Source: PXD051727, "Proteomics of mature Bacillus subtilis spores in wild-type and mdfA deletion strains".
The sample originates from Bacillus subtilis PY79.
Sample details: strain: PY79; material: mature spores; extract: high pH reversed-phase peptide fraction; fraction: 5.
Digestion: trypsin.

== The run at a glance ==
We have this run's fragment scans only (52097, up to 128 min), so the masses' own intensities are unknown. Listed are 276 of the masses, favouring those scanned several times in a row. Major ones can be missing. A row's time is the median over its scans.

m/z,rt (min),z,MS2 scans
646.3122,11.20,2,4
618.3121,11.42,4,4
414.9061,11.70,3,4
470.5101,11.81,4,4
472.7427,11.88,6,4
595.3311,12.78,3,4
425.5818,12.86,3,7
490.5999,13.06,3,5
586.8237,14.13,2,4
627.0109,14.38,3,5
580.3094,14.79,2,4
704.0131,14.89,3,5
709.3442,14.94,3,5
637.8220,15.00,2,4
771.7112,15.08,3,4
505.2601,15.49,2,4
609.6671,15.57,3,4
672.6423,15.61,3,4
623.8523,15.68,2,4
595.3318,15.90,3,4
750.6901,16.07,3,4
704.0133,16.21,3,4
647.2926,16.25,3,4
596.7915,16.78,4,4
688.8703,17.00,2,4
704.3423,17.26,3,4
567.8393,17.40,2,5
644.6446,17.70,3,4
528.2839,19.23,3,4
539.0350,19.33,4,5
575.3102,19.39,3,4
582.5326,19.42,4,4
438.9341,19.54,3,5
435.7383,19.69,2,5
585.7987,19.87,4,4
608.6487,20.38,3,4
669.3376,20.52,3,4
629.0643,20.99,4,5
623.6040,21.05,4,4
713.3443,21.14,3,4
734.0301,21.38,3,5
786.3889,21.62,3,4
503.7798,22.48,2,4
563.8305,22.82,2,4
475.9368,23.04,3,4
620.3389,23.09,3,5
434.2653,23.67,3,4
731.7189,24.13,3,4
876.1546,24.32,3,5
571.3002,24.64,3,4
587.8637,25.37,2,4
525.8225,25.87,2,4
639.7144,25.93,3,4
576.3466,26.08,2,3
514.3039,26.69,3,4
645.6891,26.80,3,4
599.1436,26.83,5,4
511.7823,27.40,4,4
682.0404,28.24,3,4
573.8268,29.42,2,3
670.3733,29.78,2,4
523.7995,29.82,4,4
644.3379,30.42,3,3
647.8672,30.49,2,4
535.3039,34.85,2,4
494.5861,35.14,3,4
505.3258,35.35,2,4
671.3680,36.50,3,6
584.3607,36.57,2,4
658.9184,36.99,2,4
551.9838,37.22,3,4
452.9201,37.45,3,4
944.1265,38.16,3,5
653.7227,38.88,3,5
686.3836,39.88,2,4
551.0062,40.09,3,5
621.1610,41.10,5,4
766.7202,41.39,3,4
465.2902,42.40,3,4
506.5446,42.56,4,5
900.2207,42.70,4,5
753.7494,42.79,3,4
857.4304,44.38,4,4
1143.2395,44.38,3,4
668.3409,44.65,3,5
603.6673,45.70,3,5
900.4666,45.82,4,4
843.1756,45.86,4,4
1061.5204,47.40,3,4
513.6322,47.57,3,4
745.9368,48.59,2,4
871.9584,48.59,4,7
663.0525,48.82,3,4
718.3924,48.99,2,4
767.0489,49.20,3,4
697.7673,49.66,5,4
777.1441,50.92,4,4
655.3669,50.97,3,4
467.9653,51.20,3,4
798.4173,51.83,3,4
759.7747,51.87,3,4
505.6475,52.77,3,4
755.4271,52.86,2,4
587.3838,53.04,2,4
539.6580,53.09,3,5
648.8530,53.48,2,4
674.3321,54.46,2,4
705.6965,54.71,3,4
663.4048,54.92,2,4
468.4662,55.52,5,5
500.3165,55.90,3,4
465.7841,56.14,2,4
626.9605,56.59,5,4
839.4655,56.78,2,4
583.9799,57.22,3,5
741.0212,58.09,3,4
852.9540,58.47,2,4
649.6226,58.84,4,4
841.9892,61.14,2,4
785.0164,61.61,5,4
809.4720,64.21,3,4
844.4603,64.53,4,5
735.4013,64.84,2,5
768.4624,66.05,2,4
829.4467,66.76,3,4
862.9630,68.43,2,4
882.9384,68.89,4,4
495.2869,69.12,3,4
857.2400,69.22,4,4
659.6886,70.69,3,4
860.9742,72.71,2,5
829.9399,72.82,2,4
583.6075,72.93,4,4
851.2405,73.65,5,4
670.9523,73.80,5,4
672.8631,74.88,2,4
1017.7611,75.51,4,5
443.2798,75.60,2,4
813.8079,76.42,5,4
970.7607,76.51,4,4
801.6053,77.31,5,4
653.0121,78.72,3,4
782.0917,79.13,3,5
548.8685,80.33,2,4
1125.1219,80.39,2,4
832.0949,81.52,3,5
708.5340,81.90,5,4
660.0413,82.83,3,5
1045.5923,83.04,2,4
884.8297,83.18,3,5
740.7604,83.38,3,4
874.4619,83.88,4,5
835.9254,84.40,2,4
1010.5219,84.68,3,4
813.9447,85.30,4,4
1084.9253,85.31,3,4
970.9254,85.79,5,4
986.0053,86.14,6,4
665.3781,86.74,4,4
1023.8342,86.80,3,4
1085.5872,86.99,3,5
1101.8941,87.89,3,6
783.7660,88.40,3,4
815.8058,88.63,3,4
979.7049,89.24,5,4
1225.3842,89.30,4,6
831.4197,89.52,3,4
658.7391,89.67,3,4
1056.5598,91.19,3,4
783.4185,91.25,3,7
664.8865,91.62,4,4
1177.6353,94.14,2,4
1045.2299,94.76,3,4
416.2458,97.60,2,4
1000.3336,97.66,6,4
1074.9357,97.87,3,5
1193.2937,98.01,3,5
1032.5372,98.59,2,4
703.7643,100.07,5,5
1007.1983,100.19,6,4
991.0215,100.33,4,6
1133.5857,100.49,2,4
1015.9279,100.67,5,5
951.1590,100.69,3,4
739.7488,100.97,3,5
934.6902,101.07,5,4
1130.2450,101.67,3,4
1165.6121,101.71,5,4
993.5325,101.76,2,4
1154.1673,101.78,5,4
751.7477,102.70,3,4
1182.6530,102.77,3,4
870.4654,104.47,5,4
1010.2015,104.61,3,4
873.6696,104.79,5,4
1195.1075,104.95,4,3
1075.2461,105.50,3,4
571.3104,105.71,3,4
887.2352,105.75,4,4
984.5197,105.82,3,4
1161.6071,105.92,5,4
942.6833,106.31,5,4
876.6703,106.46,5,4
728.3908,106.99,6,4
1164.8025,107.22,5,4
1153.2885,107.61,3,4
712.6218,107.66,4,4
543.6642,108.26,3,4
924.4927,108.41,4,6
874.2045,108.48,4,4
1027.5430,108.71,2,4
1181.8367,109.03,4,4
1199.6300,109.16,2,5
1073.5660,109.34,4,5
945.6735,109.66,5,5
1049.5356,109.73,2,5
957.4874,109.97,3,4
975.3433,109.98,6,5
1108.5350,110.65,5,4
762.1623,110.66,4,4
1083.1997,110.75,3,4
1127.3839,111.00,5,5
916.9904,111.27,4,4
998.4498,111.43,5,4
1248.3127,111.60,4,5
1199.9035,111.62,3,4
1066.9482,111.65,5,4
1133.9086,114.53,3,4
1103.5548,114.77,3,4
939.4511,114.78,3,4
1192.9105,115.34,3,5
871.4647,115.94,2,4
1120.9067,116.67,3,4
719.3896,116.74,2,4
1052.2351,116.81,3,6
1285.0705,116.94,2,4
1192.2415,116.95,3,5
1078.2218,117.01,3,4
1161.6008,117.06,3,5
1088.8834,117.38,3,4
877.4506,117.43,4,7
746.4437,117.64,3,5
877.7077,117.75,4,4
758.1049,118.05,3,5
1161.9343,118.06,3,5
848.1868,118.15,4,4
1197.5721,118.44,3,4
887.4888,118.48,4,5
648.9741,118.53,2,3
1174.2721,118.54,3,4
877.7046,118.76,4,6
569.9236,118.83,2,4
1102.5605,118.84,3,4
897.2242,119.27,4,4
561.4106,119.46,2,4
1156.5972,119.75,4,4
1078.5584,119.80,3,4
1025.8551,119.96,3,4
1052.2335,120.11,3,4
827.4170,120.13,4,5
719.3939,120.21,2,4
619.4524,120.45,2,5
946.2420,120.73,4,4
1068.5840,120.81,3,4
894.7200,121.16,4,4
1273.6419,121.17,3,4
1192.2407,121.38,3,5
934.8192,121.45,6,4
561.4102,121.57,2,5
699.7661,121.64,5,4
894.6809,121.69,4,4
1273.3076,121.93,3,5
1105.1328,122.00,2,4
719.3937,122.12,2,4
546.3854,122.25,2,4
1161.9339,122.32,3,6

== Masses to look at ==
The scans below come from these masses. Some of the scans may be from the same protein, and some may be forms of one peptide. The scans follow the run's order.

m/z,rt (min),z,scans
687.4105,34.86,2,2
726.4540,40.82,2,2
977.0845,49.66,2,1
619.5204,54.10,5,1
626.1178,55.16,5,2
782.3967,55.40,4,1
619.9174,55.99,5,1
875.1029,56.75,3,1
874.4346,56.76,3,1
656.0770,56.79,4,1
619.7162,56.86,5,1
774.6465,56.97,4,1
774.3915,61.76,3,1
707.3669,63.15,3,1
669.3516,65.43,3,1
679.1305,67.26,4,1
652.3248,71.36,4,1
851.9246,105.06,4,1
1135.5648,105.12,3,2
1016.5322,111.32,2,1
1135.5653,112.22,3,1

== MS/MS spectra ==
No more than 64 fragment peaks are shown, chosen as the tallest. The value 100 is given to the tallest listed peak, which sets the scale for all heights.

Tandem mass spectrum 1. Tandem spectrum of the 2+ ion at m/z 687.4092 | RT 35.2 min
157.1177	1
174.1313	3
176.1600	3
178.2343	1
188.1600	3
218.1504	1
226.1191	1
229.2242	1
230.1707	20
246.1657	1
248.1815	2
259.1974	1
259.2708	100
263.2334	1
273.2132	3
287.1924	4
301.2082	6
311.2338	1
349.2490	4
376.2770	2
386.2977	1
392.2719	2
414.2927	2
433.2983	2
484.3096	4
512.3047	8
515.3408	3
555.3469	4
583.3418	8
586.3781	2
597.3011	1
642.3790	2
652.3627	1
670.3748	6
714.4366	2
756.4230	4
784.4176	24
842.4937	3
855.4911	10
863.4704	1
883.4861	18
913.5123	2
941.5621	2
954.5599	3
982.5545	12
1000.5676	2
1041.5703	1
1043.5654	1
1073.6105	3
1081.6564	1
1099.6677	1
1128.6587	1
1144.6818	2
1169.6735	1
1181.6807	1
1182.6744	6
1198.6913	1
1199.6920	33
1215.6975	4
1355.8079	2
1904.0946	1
Possible sequences:
* (+229.16)-APLTEEQK(+229.16) [fairly confident]
Marked peaks: cleaved tag 230.1707, a1 273.2132, b1 301.2082, y1 376.2770, y5 863.4704, y7 1073.6105

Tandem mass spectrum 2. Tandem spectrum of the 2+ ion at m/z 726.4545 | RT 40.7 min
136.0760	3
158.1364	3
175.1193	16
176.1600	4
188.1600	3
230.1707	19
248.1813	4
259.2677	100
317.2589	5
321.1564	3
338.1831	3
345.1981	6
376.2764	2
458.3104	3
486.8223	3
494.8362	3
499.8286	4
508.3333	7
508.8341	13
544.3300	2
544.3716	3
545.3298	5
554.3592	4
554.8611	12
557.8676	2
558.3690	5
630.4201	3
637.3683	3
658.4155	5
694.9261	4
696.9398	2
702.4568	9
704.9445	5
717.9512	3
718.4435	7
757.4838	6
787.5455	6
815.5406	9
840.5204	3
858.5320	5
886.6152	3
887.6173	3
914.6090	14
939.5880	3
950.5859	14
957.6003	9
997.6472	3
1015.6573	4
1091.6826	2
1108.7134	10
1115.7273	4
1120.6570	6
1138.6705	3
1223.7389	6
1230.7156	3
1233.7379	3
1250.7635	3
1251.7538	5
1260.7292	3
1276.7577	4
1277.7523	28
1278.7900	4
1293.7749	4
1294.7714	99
Possible sequences:
* (+229.16)-DK(+229.16)IVTVYR [confident]
Marked peaks: imm(Y) 136.0760, y1 175.1193, cleaved tag 230.1707, y2-NH3 321.1564, y2 338.1831, b1 345.1981, b5 2+ 508.3333, y7 2+ 554.3592, b6 2+ 557.8676, y5 637.3683, b2 702.4568, a3 787.5455, b3 815.5406, a4 886.6152, a4 iso1 887.6173, b4 914.6090, b5-H2O 997.6472, b5 1015.6573

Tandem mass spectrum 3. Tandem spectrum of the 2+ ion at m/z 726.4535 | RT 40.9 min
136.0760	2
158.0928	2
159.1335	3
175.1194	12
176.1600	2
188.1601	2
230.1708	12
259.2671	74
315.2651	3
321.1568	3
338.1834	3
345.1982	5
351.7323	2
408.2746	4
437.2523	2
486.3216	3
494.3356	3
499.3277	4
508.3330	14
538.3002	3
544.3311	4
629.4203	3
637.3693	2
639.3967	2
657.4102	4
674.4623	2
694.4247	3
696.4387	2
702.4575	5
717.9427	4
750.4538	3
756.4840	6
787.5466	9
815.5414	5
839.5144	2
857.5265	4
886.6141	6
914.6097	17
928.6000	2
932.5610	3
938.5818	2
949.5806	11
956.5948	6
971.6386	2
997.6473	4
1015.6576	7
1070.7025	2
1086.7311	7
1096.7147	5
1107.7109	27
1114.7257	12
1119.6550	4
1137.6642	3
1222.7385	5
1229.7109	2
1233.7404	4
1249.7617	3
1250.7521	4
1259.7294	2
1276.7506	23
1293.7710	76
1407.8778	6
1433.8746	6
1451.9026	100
Same precursor as scan 2 and at about the same time. Recurring here: scan 2's b2, b3, b4, b5, b5 2+, y1, y2 and y5.
Possible sequences:
* (+229.16)-DK(+229.16)IVTVYR [confident]
Marked peaks: imm(Y) 136.0760, y1-NH3 158.0928, y1 175.1194, cleaved tag 230.1708, y2-NH3 321.1568, y2 338.1834, b1 345.1982, y3 437.2523, b5-H2O 2+ 499.3277, b5 2+ 508.3330, y4 538.3002, y5 637.3693, b7 2+ 639.3967, a2 674.4623, b2 702.4575, precursor-NH3 2+ 717.9427, y6 750.4538, a3 787.5466, b3 815.5414, a4 886.6141, b4 914.6097, b5-H2O 997.6473, b5 1015.6576, a6 1086.7311, b6-H2O 1096.7147, y7 1107.7109, b6 1114.7257, precursor 1451.9026

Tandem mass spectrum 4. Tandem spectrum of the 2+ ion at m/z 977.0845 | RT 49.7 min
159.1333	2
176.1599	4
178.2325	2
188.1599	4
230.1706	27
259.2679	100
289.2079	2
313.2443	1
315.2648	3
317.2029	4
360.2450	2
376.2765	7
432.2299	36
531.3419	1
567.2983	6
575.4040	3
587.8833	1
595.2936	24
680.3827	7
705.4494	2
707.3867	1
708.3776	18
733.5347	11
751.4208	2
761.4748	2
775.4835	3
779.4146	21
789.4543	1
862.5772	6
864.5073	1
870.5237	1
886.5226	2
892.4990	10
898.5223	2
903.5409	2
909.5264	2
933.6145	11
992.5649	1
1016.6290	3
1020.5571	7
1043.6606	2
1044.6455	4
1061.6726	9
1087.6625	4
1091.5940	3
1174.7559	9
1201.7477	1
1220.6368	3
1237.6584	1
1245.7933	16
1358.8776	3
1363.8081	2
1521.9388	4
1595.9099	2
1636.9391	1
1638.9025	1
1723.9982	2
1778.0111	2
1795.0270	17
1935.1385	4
Possible sequences:
* (+229.16)-SDYIALQAEK(+229.16)K(+229.16) [confident]
Marked peaks: cleaved tag 230.1706, a1 289.2079, b1 317.2029, y1 376.2765, b2 432.2299, y5 2+ 531.3419, a3 567.2983, y6 2+ 587.8833, b3 595.2936, a4 680.3827, b4 708.3776, y2 733.5347, a5 751.4208, y9 2+ 761.4748, b5 779.4146, b10 2+ 789.4543, y3 862.5772, a6 864.5073, b6 892.4990, y4 933.6145, a7 992.5649, b7 1020.5571, y5-H2O 1043.6606, y5-NH3 1044.6455, y5 1061.6726, b8 1091.5940, y6 1174.7559, b9 1220.6368, y7 1245.7933, y8 1358.8776, y9 1521.9388

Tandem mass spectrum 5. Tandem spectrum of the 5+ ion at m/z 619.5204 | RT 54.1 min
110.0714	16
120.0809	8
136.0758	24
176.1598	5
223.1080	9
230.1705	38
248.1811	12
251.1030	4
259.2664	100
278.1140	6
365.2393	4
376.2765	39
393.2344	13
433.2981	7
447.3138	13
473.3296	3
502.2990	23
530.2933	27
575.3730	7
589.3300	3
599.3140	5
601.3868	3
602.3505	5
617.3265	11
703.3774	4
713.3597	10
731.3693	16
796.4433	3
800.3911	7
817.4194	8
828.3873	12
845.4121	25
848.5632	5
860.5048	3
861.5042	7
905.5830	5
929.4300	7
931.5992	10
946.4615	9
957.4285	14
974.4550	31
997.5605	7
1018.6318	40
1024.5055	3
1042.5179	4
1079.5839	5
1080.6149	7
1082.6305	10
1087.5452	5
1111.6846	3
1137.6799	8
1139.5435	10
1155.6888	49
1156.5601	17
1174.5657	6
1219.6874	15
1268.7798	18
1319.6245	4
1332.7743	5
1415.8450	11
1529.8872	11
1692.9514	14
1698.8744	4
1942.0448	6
Possible sequences:
* (+229.16)-YHSNNEISYYNFLHSM(+15.99)K(+229.16)DK(+229.16) [confident]
Marked peaks: imm(H) 110.0714, imm(F) 120.0809, imm(Y) 136.0758, int SY-CO 223.1080, cleaved tag 230.1705, int SY 251.1030, int YN 278.1140, a1 365.2393, y1 376.2765, b1 393.2344, a2 502.2990, b2 530.2933, a3 589.3300, b3-H2O 599.3140, b3 617.3265, a4 703.3774, b4-H2O 713.3597, b4 731.3693, a5 817.4194, b5-NH3 828.3873, b5 845.4121, y3 848.5632, b13-NH3 2+ 929.4300, y4-CH4SO 931.5992, a6 946.4615, b6-NH3 957.4285, b6 974.4550, y5-CH4SO 1018.6318, y5 1082.6305, b7 1087.5452, y6-CH4SO 1155.6888, b8-H2O 1156.5601, b8 1174.5657, y6 1219.6874, y7-CH4SO 1268.7798, b9-H2O 1319.6245, y7 1332.7743, y8-CH4SO 1415.8450, y9-CH4SO 1529.8872, y10-CH4SO 1692.9514

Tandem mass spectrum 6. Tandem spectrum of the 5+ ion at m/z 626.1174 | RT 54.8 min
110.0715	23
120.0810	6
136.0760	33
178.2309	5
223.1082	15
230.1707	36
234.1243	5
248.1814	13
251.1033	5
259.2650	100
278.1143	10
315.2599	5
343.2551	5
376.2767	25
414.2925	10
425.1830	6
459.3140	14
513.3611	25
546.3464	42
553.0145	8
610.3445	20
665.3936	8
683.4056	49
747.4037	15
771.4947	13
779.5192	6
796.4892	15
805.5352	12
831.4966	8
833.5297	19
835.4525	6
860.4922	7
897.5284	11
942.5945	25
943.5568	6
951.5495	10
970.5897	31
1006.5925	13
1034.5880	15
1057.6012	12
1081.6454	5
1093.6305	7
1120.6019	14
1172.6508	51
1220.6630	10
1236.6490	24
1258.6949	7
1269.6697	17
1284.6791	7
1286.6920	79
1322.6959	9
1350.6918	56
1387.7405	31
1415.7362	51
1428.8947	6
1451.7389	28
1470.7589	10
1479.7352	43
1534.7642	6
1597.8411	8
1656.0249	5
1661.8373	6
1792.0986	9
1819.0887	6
Possible sequences:
* (+229.16)-M(+15.99)K(+229.16)YHSNDEISYYNFLHSM(+15.99)K(+229.16) [confident]
Marked peaks: imm(H) 110.0715, imm(F) 120.0810, imm(Y) 136.0760, cleaved tag 230.1707, y1 376.2767, int YNF 425.1830, y2-CH4SO 459.3140, y3-CH4SO 546.3464, y3 610.3445, y4-CH4SO 683.4056, y4 747.4037, y5-CH4SO 796.4892, b3-CH4SO 833.5297, y5 860.4922, b3 897.5284, y6-CH4SO 943.5568, b4-CH4SO 970.5897, a4 1006.5925, b4 1034.5880, y7-CH4SO 1057.6012, y8-CH4SO 1220.6630, b7-CH4SO 1286.6920, a7 1322.6959, b7 1350.6918, b8-CH4SO 1415.7362, a8 1451.7389, y10-CH4SO 1470.7589, b8 1479.7352, y10 1534.7642, b10-H2O 1661.8373

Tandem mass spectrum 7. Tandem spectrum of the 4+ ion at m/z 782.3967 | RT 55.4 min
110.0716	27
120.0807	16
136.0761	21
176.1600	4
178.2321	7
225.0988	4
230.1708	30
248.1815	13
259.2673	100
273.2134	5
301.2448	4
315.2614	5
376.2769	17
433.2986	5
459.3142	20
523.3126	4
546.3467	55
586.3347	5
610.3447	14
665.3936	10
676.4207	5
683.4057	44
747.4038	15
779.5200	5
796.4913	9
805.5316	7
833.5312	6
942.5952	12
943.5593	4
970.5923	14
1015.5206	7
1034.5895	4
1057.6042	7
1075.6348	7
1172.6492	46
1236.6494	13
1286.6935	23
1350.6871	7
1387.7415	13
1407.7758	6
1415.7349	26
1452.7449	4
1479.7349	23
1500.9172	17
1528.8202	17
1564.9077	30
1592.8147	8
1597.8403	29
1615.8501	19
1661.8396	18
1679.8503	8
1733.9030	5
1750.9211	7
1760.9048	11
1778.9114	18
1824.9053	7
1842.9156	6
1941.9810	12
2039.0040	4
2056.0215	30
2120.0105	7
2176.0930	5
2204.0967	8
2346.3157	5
The same neutral mass as scan 6, in a different charge state. The peaks in common include that scan's b4, b7, b8, y1, y3 and y4.
Possible sequences:
* (+229.16)-M(+15.99)K(+229.16)YHSNDEISYYNFLHSM(+15.99)K(+229.16) [confident]
Marked peaks: imm(H) 110.0716, imm(F) 120.0807, imm(Y) 136.0761, cleaved tag 230.1708, y1 376.2769, y2-CH4SO 459.3142, y2 523.3126, y3-CH4SO 546.3467, y3 610.3447, y4-CH4SO 683.4057, y4 747.4038, y5-CH4SO 796.4913, b3-CH4SO 833.5312, y6-CH4SO 943.5593, b4-CH4SO 970.5923, b4 1034.5895, y7-CH4SO 1057.6042, b7-CH4SO 1286.6935, b7 1350.6871, b8-CH4SO 1415.7349, b8 1479.7349, b9-CH4SO 1528.8202, b9 1592.8147, b10-CH4SO 1615.8501, b10-H2O 1661.8396, b10 1679.8503, b11-CH4SO 1778.9114, b11-H2O 1824.9053, b11 1842.9156, b12-CH4SO 1941.9810, b13-CH4SO 2056.0215, b13 2120.0105

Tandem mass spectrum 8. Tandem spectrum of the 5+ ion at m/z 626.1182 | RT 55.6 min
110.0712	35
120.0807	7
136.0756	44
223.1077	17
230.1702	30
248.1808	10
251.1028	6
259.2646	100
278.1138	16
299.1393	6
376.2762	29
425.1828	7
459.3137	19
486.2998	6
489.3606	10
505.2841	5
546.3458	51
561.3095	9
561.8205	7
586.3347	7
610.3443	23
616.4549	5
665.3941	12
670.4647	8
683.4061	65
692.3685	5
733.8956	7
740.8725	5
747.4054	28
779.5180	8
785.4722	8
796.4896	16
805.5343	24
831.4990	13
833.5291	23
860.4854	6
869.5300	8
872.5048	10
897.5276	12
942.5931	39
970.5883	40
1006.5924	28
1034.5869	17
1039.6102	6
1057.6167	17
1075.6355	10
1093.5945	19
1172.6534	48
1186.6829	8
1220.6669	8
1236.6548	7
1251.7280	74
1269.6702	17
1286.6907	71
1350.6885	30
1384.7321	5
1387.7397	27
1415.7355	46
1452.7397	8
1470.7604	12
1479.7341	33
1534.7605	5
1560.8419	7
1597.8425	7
Same neutral mass as scan 7, at another charge and at about the same time. Shared peaks include that scan's b4, b7, b8, y1, y3 and y4.
Possible sequences:
* (+229.16)-M(+15.99)K(+229.16)YHSNDEISYYNFLHSM(+15.99)K(+229.16) [confident]
Marked peaks: imm(H) 110.0712, imm(F) 120.0807, imm(Y) 136.0756, cleaved tag 230.1702, y1 376.2762, int YNF 425.1828, y2-CH4SO 459.3137, y3-CH4SO 546.3458, b5 2+ 561.3095, y3 610.3443, b2-CH4SO 670.4647, y4-CH4SO 683.4061, y4 747.4054, y5-CH4SO 796.4896, b3-CH4SO 833.5291, y5 860.4854, a3 869.5300, b3 897.5276, b4-CH4SO 970.5883, a4 1006.5924, b4 1034.5869, b5-CH4SO 1057.6167, y8-CH4SO 1220.6669, b7-CH4SO 1286.6907, b7 1350.6885, b8-CH4SO 1415.7355, y10-CH4SO 1470.7604, b8 1479.7341, y10 1534.7605

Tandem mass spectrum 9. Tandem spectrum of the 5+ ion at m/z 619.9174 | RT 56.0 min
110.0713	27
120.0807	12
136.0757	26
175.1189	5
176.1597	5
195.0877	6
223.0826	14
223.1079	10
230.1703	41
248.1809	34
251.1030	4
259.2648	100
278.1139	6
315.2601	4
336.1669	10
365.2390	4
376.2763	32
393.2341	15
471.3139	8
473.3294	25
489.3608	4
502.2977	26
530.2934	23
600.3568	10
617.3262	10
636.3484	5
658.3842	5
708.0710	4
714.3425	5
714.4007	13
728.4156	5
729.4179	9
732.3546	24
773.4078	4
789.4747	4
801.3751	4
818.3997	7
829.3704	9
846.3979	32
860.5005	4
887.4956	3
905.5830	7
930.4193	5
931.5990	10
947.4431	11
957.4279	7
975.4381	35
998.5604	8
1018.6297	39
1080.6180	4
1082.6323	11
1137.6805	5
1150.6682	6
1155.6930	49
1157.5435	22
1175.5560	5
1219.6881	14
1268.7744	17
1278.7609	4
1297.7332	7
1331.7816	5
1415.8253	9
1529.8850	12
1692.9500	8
Possible sequences:
* (+229.16)-YHSNDEISYYNFLHSM(+15.99)K(+229.16)DK(+229.16) with an M+1 precursor [fairly confident]
Marked peaks: imm(H) 110.0713, imm(F) 120.0807, imm(Y) 136.0757, cleaved tag 230.1703, a1 365.2390, y1 376.2763, b1 393.2341, a2 502.2977, b2 530.2934, b3 617.3262, b4-NH3 714.3425, a5 818.3997, b5-NH3 829.3704, b5 846.3979, y4-CH4SO 931.5990, a6 947.4431, b6-H2O 957.4279, b6 975.4381, y5-CH4SO 1018.6297, y5 1082.6323, y6-CH4SO 1155.6930, b8-H2O 1157.5435, b8 1175.5560, y6 1219.6881, y7-CH4SO 1268.7744, y9-CH4SO 1529.8850, y10-CH4SO 1692.9500

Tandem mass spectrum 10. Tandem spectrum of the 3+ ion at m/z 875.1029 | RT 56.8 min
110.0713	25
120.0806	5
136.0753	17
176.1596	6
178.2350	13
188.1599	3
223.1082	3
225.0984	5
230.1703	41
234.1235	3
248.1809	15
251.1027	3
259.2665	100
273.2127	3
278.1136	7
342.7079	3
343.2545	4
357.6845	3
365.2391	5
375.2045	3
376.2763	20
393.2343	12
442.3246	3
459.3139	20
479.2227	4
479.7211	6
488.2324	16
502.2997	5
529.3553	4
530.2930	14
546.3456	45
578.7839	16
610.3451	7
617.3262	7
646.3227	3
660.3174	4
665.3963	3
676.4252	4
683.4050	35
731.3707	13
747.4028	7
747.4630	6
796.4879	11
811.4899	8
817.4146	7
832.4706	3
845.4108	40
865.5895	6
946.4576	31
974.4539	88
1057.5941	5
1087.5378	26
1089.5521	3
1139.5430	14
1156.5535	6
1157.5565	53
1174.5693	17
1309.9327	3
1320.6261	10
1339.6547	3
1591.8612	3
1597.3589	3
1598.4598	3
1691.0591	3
Possible sequences:
* (+229.16)-YHSNNEISYYNFLHSM(+15.99)K(+229.16) with an M+2 precursor [confident]
Marked peaks: imm(H) 110.0713, imm(F) 120.0806, imm(Y) 136.0753, int SY-CO 223.1082, int HS 225.0984, cleaved tag 230.1703, int SY 251.1027, int YN 278.1136, a1 365.2391, int NFL 375.2045, y1 376.2763, b1 393.2343, y2-CH4SO 459.3139, b6-NH3 2+ 479.2227, b6-NH3 2+ iso1 479.7211, a2 502.2997, b2 530.2930, y3-CH4SO 546.3456, b8-H2O 2+ 578.7839, y3 610.3451, b3 617.3262, b9-H2O 2+ 660.3174, y4-CH4SO 683.4050, b4 731.3707, y4 747.4028, y5-CH4SO 796.4879, a5 817.4146, b5 845.4108, a6 946.4576, b6 974.4539, y7-CH4SO 1057.5941, b7 1087.5378, b8-H2O 1156.5535, b8-H2O iso1 1157.5565, b8 1174.5693

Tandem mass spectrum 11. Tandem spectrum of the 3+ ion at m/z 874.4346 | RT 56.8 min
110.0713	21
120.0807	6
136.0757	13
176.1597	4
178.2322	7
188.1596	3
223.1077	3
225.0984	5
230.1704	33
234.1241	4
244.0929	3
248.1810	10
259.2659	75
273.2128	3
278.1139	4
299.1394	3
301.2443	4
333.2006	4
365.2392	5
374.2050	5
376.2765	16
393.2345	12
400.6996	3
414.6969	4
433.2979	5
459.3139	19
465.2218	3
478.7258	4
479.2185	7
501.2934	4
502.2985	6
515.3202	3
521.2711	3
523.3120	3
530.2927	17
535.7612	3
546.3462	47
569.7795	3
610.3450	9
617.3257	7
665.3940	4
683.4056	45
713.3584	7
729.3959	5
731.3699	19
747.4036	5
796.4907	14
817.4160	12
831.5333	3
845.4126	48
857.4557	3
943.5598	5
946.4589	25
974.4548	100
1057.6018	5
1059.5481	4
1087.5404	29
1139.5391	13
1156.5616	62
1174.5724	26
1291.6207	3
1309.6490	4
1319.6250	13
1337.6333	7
Compared with scan 5, the neutral mass is about 472.28 Da lighter. The peaks in common include that scan's b2, b3, b4, b5, b6, b7, b8 and y1. Moved by the same mass: scan 5's y5 to 610.3450 (y3 here), y6 to 747.4036 (y4 here).
Possible sequences:
* (+229.16)-YHSNNEISYYNFLHSM(+15.99)K(+229.16) [confident]
Marked peaks: imm(H) 110.0713, imm(F) 120.0807, imm(Y) 136.0757, int HS 225.0984, cleaved tag 230.1704, int NE 244.0929, int YN 278.1139, a1 365.2392, y4 2+ 374.2050, y1 376.2765, b1 393.2345, b5-NH3 2+ 414.6969, y2-CH4SO 459.3139, b6-H2O 2+ 478.7258, b6-NH3 2+ 479.2185, a2 502.2985, y2 523.3120, b2 530.2927, b7-NH3 2+ 535.7612, y3-CH4SO 546.3462, y3 610.3450, b3 617.3257, y4-CH4SO 683.4056, b4-H2O 713.3584, y4-H2O 729.3959, b4 731.3699, y4 747.4036, y5-CH4SO 796.4907, a5 817.4160, b5 845.4126, y6-CH4SO 943.5598, a6 946.4589, b6 974.4548, y7-CH4SO 1057.6018, a7 1059.5481, b7 1087.5404, b8-H2O 1156.5616, b8 1174.5724, b9-H2O 1319.6250, b9 1337.6333

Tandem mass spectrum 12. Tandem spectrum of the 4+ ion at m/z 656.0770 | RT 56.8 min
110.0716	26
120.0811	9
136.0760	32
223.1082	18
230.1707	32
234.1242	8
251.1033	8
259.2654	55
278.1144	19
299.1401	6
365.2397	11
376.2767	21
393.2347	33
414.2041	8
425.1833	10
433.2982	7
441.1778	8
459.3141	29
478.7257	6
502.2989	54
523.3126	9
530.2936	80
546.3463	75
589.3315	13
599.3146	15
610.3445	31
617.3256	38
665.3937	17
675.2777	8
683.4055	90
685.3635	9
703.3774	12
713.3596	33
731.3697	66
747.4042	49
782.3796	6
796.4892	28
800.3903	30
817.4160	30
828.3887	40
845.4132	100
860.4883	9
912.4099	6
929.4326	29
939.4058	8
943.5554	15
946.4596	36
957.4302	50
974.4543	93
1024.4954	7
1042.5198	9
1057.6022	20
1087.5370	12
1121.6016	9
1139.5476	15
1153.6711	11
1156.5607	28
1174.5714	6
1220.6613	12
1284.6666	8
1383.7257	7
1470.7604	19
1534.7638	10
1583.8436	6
Same neutral mass as scan 11, at another charge and at about the same time. The peaks in common include scan 11's b5, b6, b7, b8, y1, y2, y3 and y4.
Possible sequences:
* (+229.16)-YHSNNEISYYNFLHSM(+15.99)K(+229.16) [confident]
Marked peaks: imm(H) 110.0716, imm(F) 120.0811, imm(Y) 136.0760, int SY-CO 223.1082, cleaved tag 230.1707, int SY 251.1033, int YN 278.1144, a1 365.2397, y1 376.2767, b1 393.2347, b5-H2O 2+ 414.2041, int YNF 425.1833, int YYN 441.1778, y2-CH4SO 459.3141, b6-H2O 2+ 478.7257, a2 502.2989, y2 523.3126, b2 530.2936, y3-CH4SO 546.3463, a3 589.3315, b3-H2O 599.3146, y3 610.3445, b3 617.3256, y4-CH4SO 683.4055, a4 703.3774, b4-H2O 713.3596, b4 731.3697, y4 747.4042, y5-CH4SO 796.4892, a5 817.4160, b5-NH3 828.3887, b5 845.4132, y5 860.4883, b13-NH3 2+ 929.4326, y6-CH4SO 943.5554, a6 946.4596, b6-NH3 957.4302, b6 974.4543, y7-CH4SO 1057.6022, b7 1087.5370, y7 1121.6016, b8-H2O 1156.5607, b8 1174.5714, y8-CH4SO 1220.6613, y8 1284.6666, y9-CH4SO 1383.7257, y10-CH4SO 1470.7604, y10 1534.7638, y11-CH4SO 1583.8436

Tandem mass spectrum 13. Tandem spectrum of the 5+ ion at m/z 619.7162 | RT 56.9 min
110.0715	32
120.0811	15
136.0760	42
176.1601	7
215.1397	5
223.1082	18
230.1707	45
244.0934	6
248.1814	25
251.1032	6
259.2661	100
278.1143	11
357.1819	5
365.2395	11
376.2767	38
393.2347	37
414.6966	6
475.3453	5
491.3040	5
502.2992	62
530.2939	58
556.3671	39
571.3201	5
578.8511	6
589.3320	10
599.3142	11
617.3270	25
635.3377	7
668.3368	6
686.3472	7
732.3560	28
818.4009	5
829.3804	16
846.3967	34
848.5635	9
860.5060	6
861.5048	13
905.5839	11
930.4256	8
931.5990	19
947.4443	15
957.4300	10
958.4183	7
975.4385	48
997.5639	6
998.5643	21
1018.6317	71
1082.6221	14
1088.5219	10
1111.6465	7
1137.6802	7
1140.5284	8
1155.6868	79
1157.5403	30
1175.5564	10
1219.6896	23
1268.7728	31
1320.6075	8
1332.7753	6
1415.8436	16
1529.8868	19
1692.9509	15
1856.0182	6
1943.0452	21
Possible sequences:
* (+229.16)-YHSNDEISYYNFLHSM(+15.99)K(+229.16)DK(+229.16) [confident]
Marked peaks: imm(H) 110.0715, imm(F) 120.0811, imm(Y) 136.0760, int SY-CO 223.1082, cleaved tag 230.1707, int SY 251.1032, int YN 278.1143, b4-H2O 2+ 357.1819, a1 365.2395, y1 376.2767, b1 393.2347, b5-H2O 2+ 414.6966, y2 491.3040, a2 502.2992, b2 530.2939, a3 589.3320, b3-H2O 599.3142, b3 617.3270, a5 818.4009, b5 846.3967, y3 848.5635, y4-CH4SO 931.5990, a6 947.4443, b6-H2O 957.4300, b6-NH3 958.4183, b6 975.4385, y5-CH4SO 1018.6317, y5 1082.6221, b7 1088.5219, y6-CH4SO 1155.6868, b8-H2O 1157.5403, b8 1175.5564, y6 1219.6896, y7-CH4SO 1268.7728, b9-H2O 1320.6075, y7 1332.7753, y8-CH4SO 1415.8436, y9-CH4SO 1529.8868, y10-CH4SO 1692.9509, y11-CH4SO 1856.0182, y12-CH4SO 1943.0452

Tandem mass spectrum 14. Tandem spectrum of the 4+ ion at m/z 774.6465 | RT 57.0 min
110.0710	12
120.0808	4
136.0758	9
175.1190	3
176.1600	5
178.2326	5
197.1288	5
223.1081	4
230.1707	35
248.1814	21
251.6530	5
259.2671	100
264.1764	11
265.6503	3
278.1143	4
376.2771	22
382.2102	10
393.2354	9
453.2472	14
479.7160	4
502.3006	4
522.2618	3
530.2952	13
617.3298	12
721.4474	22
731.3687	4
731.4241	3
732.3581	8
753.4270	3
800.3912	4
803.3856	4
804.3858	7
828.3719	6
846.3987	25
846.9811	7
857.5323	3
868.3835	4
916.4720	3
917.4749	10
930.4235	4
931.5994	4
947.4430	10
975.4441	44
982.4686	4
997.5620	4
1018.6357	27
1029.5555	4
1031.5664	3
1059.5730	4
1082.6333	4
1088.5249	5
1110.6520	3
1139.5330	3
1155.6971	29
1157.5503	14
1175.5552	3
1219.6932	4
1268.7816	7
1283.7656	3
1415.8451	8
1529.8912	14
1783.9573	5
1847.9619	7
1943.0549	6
Possible sequences:
* (+229.16)-YHSNDEISYYNFLHSM(+15.99)K(+229.16)DK(+229.16) with an M+1 precursor [confident]
Marked peaks: imm(H) 110.0710, imm(F) 120.0808, imm(Y) 136.0758, cleaved tag 230.1707, b2 2+ 265.6503, y1 376.2771, b1 393.2354, b6-NH3 2+ 479.7160, a2 502.3006, b2 530.2952, b3 617.3298, b4 731.3687, y8-H2O 2+ 731.4241, b5 846.3987, y4-CH4SO 931.5994, a6 947.4430, b6 975.4441, y5-CH4SO 1018.6357, y5 1082.6333, b7 1088.5249, y6-CH4SO 1155.6971, b8-H2O 1157.5503, b8 1175.5552, y6 1219.6932, y7-CH4SO 1268.7816, y8-CH4SO 1415.8451, y9-CH4SO 1529.8912, y12-CH4SO 1943.0549

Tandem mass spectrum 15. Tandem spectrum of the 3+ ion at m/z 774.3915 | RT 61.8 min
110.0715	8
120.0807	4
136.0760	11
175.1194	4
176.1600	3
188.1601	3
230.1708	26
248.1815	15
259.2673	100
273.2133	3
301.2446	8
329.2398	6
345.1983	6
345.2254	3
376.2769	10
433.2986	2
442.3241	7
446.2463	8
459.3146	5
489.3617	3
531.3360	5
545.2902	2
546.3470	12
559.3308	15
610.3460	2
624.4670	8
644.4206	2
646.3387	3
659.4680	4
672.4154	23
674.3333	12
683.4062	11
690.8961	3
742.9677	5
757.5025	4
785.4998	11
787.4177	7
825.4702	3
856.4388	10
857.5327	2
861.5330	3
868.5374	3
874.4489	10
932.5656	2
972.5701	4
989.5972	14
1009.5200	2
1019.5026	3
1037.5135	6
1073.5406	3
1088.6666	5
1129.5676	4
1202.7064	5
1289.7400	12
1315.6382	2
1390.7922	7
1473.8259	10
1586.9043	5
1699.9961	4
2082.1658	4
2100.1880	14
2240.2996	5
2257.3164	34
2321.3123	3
Compared with scan 12, the neutral mass is about 300.13 Da lighter. The peaks in common include that scan's y1 and y3. Moved by the same mass: scan 12's b5 to 545.2902 (b3 here), b6 to 674.3333 (b4 here), b7 to 787.4177 (b5 here), b8 to 874.4489 (b6 here).
Possible sequences:
* (+229.16)-SNNEISYYNFLHSM(+15.99)K(+229.16) [fairly confident]
Marked peaks: imm(H) 110.0715, imm(F) 120.0807, imm(Y) 136.0760, cleaved tag 230.1708, y1 376.2769, y2-CH4SO 459.3146, b3 545.2902, y3-CH4SO 546.3470, y3 610.3460, a4 646.3387, b4 674.3333, y4-CH4SO 683.4062, b5 787.4177, b6-H2O 856.4388, b6 874.4489, a7 1009.5200, b7-H2O 1019.5026, b7 1037.5135

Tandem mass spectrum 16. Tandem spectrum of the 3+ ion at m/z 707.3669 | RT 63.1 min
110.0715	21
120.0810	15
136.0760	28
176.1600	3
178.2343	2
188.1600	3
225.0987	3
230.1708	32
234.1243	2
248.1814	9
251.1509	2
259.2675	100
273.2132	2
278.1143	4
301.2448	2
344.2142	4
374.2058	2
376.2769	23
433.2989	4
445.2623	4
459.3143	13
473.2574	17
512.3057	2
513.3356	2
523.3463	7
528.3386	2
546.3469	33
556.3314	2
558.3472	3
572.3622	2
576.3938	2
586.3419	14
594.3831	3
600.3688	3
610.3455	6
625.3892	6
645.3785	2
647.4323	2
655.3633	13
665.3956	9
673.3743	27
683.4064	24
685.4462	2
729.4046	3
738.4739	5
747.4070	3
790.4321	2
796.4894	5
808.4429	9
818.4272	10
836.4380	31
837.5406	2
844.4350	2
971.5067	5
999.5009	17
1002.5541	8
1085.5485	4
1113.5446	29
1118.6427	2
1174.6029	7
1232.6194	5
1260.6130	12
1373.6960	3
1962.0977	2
Relative to scan 15, the neutral mass is about 201.07 Da lighter. Shared peaks include scan 15's y1 and y3. Shifted by that mass: scan 15's b3 to 344.2142 (b1 here), b4 to 473.2574 (b2 here), b5 to 586.3419 (b3 here), b6 to 673.3743 (b4 here), b7 to 836.4380 (b5 here).
Possible sequences:
* (+229.16)-NEISYYNFLHSM(+15.99)K(+229.16) [confident]
Marked peaks: imm(H) 110.0715, imm(F) 120.0810, imm(Y) 136.0760, int HS 225.0987, cleaved tag 230.1708, int LH 251.1509, int YN 278.1143, b1 344.2142, y4 2+ 374.2058, y1 376.2769, a2 445.2623, y2-CH4SO 459.3143, b2 473.2574, y3-CH4SO 546.3469, a3 558.3472, b3 586.3419, y3 610.3455, a4 645.3785, b4-H2O 655.3633, b4 673.3743, y4-CH4SO 683.4064, y4 747.4070, y5-CH4SO 796.4894, a5 808.4429, b5-H2O 818.4272, b5 836.4380, a6 971.5067, b6 999.5009, a7 1085.5485, b7 1113.5446, a8 1232.6194, b8 1260.6130, b9 1373.6960

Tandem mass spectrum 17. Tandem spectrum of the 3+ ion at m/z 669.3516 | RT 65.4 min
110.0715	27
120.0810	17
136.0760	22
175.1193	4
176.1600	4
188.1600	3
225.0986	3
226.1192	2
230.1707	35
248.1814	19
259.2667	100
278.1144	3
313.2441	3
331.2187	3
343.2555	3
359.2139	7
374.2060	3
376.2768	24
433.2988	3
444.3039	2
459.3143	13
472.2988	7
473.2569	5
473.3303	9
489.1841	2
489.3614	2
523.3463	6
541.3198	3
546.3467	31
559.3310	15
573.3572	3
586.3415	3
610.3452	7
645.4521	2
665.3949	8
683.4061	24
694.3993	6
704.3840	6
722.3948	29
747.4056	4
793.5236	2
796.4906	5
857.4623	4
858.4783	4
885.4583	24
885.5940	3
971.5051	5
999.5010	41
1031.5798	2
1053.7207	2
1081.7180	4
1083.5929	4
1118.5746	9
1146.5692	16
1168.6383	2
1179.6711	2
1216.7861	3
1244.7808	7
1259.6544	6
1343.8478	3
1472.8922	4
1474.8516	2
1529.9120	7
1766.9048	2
Relative to scan 16, the neutral mass is about 114.05 Da lighter. Shared peaks include scan 16's y1, y3, y4 and y4 2+. Shifted by that mass: scan 16's b2 to 359.2139 (b1 here), b3 to 472.2988 (b2 here), b4 to 559.3310 (b3 here), b5 to 722.3948 (b4 here), b6 to 885.4583 (b5 here).
Possible sequences:
* (+229.16)-EISYYNFLHSM(+15.99)K(+229.16) [confident]
Marked peaks: imm(H) 110.0715, imm(F) 120.0810, imm(Y) 136.0760, int HS 225.0986, cleaved tag 230.1707, int YN 278.1144, a1 331.2187, b1 359.2139, y4 2+ 374.2060, y1 376.2768, a2 444.3039, y2-CH4SO 459.3143, b2 472.2988, b3-H2O 541.3198, y3-CH4SO 546.3467, b3 559.3310, y3 610.3452, y4-CH4SO 683.4061, a4 694.3993, b4-H2O 704.3840, b4 722.3948, y4 747.4056, y5-CH4SO 796.4906, a5 857.4623, b5 885.4583, a6 971.5051, b6 999.5010, a7 1118.5746, b7 1146.5692, b8 1259.6544

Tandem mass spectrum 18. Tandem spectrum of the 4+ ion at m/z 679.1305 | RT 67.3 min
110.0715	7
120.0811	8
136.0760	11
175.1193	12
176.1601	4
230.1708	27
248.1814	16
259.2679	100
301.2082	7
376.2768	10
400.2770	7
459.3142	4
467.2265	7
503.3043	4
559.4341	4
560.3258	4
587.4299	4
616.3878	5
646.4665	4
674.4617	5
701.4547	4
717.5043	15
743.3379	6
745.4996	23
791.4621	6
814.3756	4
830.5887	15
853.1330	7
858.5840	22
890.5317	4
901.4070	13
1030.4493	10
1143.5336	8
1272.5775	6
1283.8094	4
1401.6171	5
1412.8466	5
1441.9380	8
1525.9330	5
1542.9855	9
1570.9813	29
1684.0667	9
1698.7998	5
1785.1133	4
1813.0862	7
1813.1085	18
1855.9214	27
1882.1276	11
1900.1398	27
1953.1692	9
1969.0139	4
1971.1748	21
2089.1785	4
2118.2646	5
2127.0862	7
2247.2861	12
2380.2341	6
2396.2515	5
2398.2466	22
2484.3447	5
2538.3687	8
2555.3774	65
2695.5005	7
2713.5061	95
Possible sequences:
* (+229.16)-K(+229.16)SALPK(+229.16)EELESAFEYER [confident]
Marked peaks: imm(F) 120.0811, imm(Y) 136.0760, y1 175.1193, cleaved tag 230.1708, y3 467.2265, a1 559.4341, b1 587.4299, a2 646.4665, b2 674.4617, a3 717.5043, y5 743.3379, b3 745.4996, y6 814.3756, a4 830.5887, b4 858.5840, y7 901.4070, y8 1030.4493, y9 1143.5336, y10 1272.5775, y11 1401.6171, b7 1441.9380, a8 1542.9855, b8 1570.9813, b9 1684.0667, a10 1785.1133, b10 1813.1085, y13 1855.9214, b11-H2O 1882.1276, b11 1900.1398, b12-H2O 1953.1692, y14 1969.0139, b12 1971.1748, b13 2118.2646, y16 2127.0862, b14 2247.2861, precursor 2713.5061

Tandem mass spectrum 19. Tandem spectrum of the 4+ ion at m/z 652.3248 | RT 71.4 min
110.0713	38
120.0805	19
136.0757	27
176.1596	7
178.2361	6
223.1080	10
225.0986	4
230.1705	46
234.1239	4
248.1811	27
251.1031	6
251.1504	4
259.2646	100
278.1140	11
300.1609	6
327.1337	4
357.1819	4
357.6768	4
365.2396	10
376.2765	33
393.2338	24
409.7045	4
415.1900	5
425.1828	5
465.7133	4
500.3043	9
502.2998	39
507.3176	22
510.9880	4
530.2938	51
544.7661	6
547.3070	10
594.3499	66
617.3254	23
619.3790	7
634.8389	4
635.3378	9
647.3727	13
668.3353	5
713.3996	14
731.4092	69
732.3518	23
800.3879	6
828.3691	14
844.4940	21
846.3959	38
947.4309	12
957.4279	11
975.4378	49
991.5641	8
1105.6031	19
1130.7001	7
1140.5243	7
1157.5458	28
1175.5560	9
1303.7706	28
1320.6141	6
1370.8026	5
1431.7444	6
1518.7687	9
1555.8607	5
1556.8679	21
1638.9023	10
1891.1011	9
Compared with scan 13, this peptide measures about 488.27 Da lighter. The peaks in common include scan 13's b1, b2, b3, b5, b6, b8 and y1. Moved by the same mass: that scan's y5 to 594.3499 (y3 here), y6 to 731.4092 (y4 here), y7 to 844.4940 (y5 here).
Possible sequences:
* (+229.16)-YHSNDEISYYNFLHSMK(+229.16) [confident]
Marked peaks: imm(H) 110.0713, imm(F) 120.0805, imm(Y) 136.0757, int SY-CO 223.1080, int HS 225.0986, cleaved tag 230.1705, int SY 251.1031, int LH 251.1504, int YN 278.1140, b3-H2O 2+ 300.1609, int YY 327.1337, b4-H2O 2+ 357.1819, b4-NH3 2+ 357.6768, a1 365.2396, y1 376.2765, b1 393.2338, b5-NH3 2+ 415.1900, int YNF 425.1828, a2 502.2998, y2 507.3176, b2 530.2938, b7 2+ 544.7661, y3 594.3499, b3 617.3254, y8 2+ 634.8389, y4-H2O 713.3996, y4 731.4092, y5 844.4940, b5 846.3959, b6-H2O 957.4279, b6 975.4378, y6 991.5641, y7 1105.6031, b8-H2O 1157.5458, b8 1175.5560, b9-H2O 1320.6141, y9 1431.7444, y10 1518.7687

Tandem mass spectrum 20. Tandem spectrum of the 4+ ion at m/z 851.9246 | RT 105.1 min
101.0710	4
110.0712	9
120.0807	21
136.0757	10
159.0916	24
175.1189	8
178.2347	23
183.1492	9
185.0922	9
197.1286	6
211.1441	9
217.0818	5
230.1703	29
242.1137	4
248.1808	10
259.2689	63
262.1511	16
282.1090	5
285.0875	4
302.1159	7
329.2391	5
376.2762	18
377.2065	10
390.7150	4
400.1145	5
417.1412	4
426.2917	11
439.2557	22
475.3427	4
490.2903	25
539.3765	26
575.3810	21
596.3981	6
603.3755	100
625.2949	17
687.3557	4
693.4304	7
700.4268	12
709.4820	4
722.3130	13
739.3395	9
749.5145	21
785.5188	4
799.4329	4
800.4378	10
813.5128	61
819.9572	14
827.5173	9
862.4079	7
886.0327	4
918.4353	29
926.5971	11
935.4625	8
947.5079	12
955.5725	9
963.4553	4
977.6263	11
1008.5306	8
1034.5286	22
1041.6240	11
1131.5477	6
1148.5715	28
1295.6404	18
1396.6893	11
Possible sequences:
* (+229.16)-M(+15.99)IIPLLDTTGVWDDETFNVM(+15.99)LNAYESR [fairly confident]
Marked peaks: imm(F) 120.0807, imm(Y) 136.0757, imm(W) 159.0916, y1 175.1189, cleaved tag 230.1703, y2 262.1511, b1 377.2065, int WDD 417.1412, b2-CH4SO 426.2917, int PLLD 439.2557, b2 490.2903, b3-CH4SO 539.3765, a3 575.3810, b3 603.3755, y5 625.2949, b4 700.4268, y6-NH3 722.3130, y6 739.3395, b5-CH4SO 749.5145, a5 785.5188, b5 813.5128, b6 926.5971, y8-CH4SO 935.4625, b7-CH4SO 977.6263, y9-CH4SO 1034.5286, b7 1041.6240, y10-CH4SO 1148.5715, y11-CH4SO 1295.6404, y12-CH4SO 1396.6893

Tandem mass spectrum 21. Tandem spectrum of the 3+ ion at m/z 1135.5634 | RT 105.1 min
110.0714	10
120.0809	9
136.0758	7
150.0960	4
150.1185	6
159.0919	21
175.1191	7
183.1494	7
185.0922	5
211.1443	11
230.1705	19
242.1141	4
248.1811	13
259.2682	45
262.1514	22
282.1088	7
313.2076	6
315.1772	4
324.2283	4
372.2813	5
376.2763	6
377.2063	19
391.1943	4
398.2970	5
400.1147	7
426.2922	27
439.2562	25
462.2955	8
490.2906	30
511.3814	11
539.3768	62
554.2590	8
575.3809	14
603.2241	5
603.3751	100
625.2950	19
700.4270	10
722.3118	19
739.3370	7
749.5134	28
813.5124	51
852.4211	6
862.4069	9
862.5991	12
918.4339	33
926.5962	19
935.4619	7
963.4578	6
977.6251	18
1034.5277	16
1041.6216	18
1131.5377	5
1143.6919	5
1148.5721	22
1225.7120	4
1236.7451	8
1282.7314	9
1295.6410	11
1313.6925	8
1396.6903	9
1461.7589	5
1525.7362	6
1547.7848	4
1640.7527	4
Same neutral mass as scan 20, in a different charge state and at about the same time. Recurring here: scan 20's b4, b5, b6, b7, y1, y2, y5 and y6.
Possible sequences:
* (+229.16)-M(+15.99)IIPLLDTTGVWDDETFNVM(+15.99)LNAYESR [confident]
Marked peaks: imm(F) 120.0809, imm(Y) 136.0758, imm(W) 159.0919, y1 175.1191, int IP-CO 183.1494, int IP 211.1443, cleaved tag 230.1705, y2 262.1514, int IIP 324.2283, b1 377.2063, y3 391.1943, b2-CH4SO 426.2922, int PLLD 439.2562, a2 462.2955, b2 490.2906, b3-CH4SO 539.3768, y4 554.2590, a3 575.3809, b3 603.3751, y5 625.2950, b4 700.4270, y6-NH3 722.3118, y6 739.3370, b5-CH4SO 749.5134, b5 813.5124, y7 852.4211, b6-CH4SO 862.5991, b6 926.5962, y8-CH4SO 935.4619, b7-CH4SO 977.6251, y9-CH4SO 1034.5277, b7 1041.6216, y10-CH4SO 1148.5721, b9-H2O 1225.7120, b10-CH4SO 1236.7451, b10-H2O 1282.7314, y11-CH4SO 1295.6410, y12-CH4SO 1396.6903, y13-CH4SO 1525.7362, y14-CH4SO 1640.7527

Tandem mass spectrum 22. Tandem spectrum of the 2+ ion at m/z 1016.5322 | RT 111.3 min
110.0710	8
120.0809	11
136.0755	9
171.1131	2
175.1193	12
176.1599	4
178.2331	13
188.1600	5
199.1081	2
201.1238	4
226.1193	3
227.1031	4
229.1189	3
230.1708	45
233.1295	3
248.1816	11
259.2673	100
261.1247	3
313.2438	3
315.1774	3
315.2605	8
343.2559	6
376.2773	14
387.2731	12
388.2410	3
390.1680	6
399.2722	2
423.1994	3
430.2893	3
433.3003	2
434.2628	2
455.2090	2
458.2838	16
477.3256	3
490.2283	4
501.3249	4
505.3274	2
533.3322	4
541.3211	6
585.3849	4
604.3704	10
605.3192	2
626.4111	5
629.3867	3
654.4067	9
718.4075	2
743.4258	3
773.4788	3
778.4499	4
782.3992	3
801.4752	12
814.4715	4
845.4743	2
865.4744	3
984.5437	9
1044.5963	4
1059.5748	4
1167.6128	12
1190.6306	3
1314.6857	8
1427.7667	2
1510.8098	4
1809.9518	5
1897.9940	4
Possible sequences:
* (+229.16)-IDM(+15.99)LFPYELYDVIR [confident]
Marked peaks: imm(F) 120.0809, imm(Y) 136.0755, y1 175.1193, cleaved tag 230.1708, a1 315.2605, b1 343.2559, y3 387.2731, int PYE 390.1680, a2 430.2893, b2 458.2838, b3-CH4SO 541.3211, b3 605.3192, b4-CH4SO 654.4067, b4 718.4075, y6 778.4499, b5-CH4SO 801.4752, b5 865.4744, precursor-CH4SO 2+ 984.5437, y9 1167.6128, b8-CH4SO 1190.6306, y10 1314.6857, y11 1427.7667, y12-CH4SO 1510.8098

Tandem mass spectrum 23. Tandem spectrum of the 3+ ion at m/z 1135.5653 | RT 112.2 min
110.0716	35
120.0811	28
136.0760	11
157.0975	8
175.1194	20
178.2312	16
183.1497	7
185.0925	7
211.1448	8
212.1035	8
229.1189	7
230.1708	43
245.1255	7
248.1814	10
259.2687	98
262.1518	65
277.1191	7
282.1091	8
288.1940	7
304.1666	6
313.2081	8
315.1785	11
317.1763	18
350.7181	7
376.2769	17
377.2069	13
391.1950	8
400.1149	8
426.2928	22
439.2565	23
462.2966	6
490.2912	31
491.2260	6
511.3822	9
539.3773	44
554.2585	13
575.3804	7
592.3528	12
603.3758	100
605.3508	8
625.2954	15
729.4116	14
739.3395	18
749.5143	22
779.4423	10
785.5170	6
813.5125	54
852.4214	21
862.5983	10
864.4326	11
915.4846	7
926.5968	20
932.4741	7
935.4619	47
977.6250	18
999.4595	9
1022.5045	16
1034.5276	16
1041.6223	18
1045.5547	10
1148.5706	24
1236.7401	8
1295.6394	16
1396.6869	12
Same neutral mass as scan 20, at another charge, but 7 min later. The peaks in common include scan 20's b3, b5, b6, b7, y1, y2, y5 and y6.
Possible sequences:
* (+229.16)-M(+15.99)IIPLLDTTGVWDDETFNVM(+15.99)LNAYESR [fairly confident]
Marked peaks: imm(F) 120.0811, imm(Y) 136.0760, y1 175.1194, cleaved tag 230.1708, y2-NH3 245.1255, y2 262.1518, b1 377.2069, y3 391.1950, b2-CH4SO 426.2928, int PLLD 439.2565, a2 462.2966, b2 490.2912, y8-H2O 2+ 491.2260, b3-CH4SO 539.3773, y4 554.2585, a3 575.3804, b3 603.3758, y5 625.2954, y6 739.3395, b5-CH4SO 749.5143, a5 785.5170, b5 813.5125, y7 852.4214, b6-CH4SO 862.5983, b6 926.5968, y8-CH4SO 935.4619, b7-CH4SO 977.6250, y8 999.4595, y9-CH4SO 1034.5276, b7 1041.6223, y10-CH4SO 1148.5706, b10-CH4SO 1236.7401, y11-CH4SO 1295.6394, y12-CH4SO 1396.6869

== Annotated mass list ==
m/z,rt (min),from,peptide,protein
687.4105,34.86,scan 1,(+229.16)-APLTEEQK(+229.16),cotI
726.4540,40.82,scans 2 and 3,(+229.16)-DK(+229.16)IVTVYR,cotB
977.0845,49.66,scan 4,(+229.16)-SDYIALQAEK(+229.16)K(+229.16),cotB
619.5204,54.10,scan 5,(+229.16)-YHSNNEISYYNFLHSM(+15.99)K(+229.16)DK(+229.16),cotB
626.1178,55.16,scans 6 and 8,(+229.16)-M(+15.99)K(+229.16)YHSNDEISYYNFLHSM(+15.99)K(+229.16),cotB (or a close relative)
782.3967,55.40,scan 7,(+229.16)-M(+15.99)K(+229.16)YHSNDEISYYNFLHSM(+15.99)K(+229.16),cotB (or a close relative)
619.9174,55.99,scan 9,(+229.16)-YHSNDEISYYNFLHSM(+15.99)K(+229.16)DK(+229.16) with an M+1 precursor,cotB (or a close relative)
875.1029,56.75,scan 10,(+229.16)-YHSNNEISYYNFLHSM(+15.99)K(+229.16) with an M+2 precursor,cotB
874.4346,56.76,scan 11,(+229.16)-YHSNNEISYYNFLHSM(+15.99)K(+229.16),cotB
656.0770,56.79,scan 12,(+229.16)-YHSNNEISYYNFLHSM(+15.99)K(+229.16),cotB
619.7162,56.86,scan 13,(+229.16)-YHSNDEISYYNFLHSM(+15.99)K(+229.16)DK(+229.16),cotB (or a close relative)
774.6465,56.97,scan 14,(+229.16)-YHSNDEISYYNFLHSM(+15.99)K(+229.16)DK(+229.16) with an M+1 precursor,cotB (or a close relative)
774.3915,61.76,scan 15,(+229.16)-SNNEISYYNFLHSM(+15.99)K(+229.16),cotB
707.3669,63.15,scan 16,(+229.16)-NEISYYNFLHSM(+15.99)K(+229.16),cotB
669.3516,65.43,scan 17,(+229.16)-EISYYNFLHSM(+15.99)K(+229.16),cotB
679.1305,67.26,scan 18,(+229.16)-K(+229.16)SALPK(+229.16)EELESAFEYER,cotI
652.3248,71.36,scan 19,(+229.16)-YHSNDEISYYNFLHSMK(+229.16),cotB (or a close relative)
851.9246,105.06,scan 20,(+229.16)-M(+15.99)IIPLLDTTGVWDDETFNVM(+15.99)LNAYESR,cotI
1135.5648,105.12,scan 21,(+229.16)-M(+15.99)IIPLLDTTGVWDDETFNVM(+15.99)LNAYESR,cotI
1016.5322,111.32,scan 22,(+229.16)-IDM(+15.99)LFPYELYDVIR,cotI
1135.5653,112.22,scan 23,(+229.16)-M(+15.99)IIPLLDTTGVWDDETFNVM(+15.99)LNAYESR,cotI

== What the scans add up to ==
- Scans 1, 18, 20, 21, 22 and 23: 4 peptides of Spore coat protein I (cotI, O34656). These scans cover residues 273-307, 312-325 and 331-347 of its 357 residues.
- Scans 2, 3, 4, 5, 6, 7, 8, 9, 10, 11, 12, 13, 14, 15, 16, 17 and 19: 10 peptides of Spore coat protein B (cotB, P07789). These scans cover residues 6-32 and 47-57 of its 380 residues. 3 of the peptides could also come from a close relative.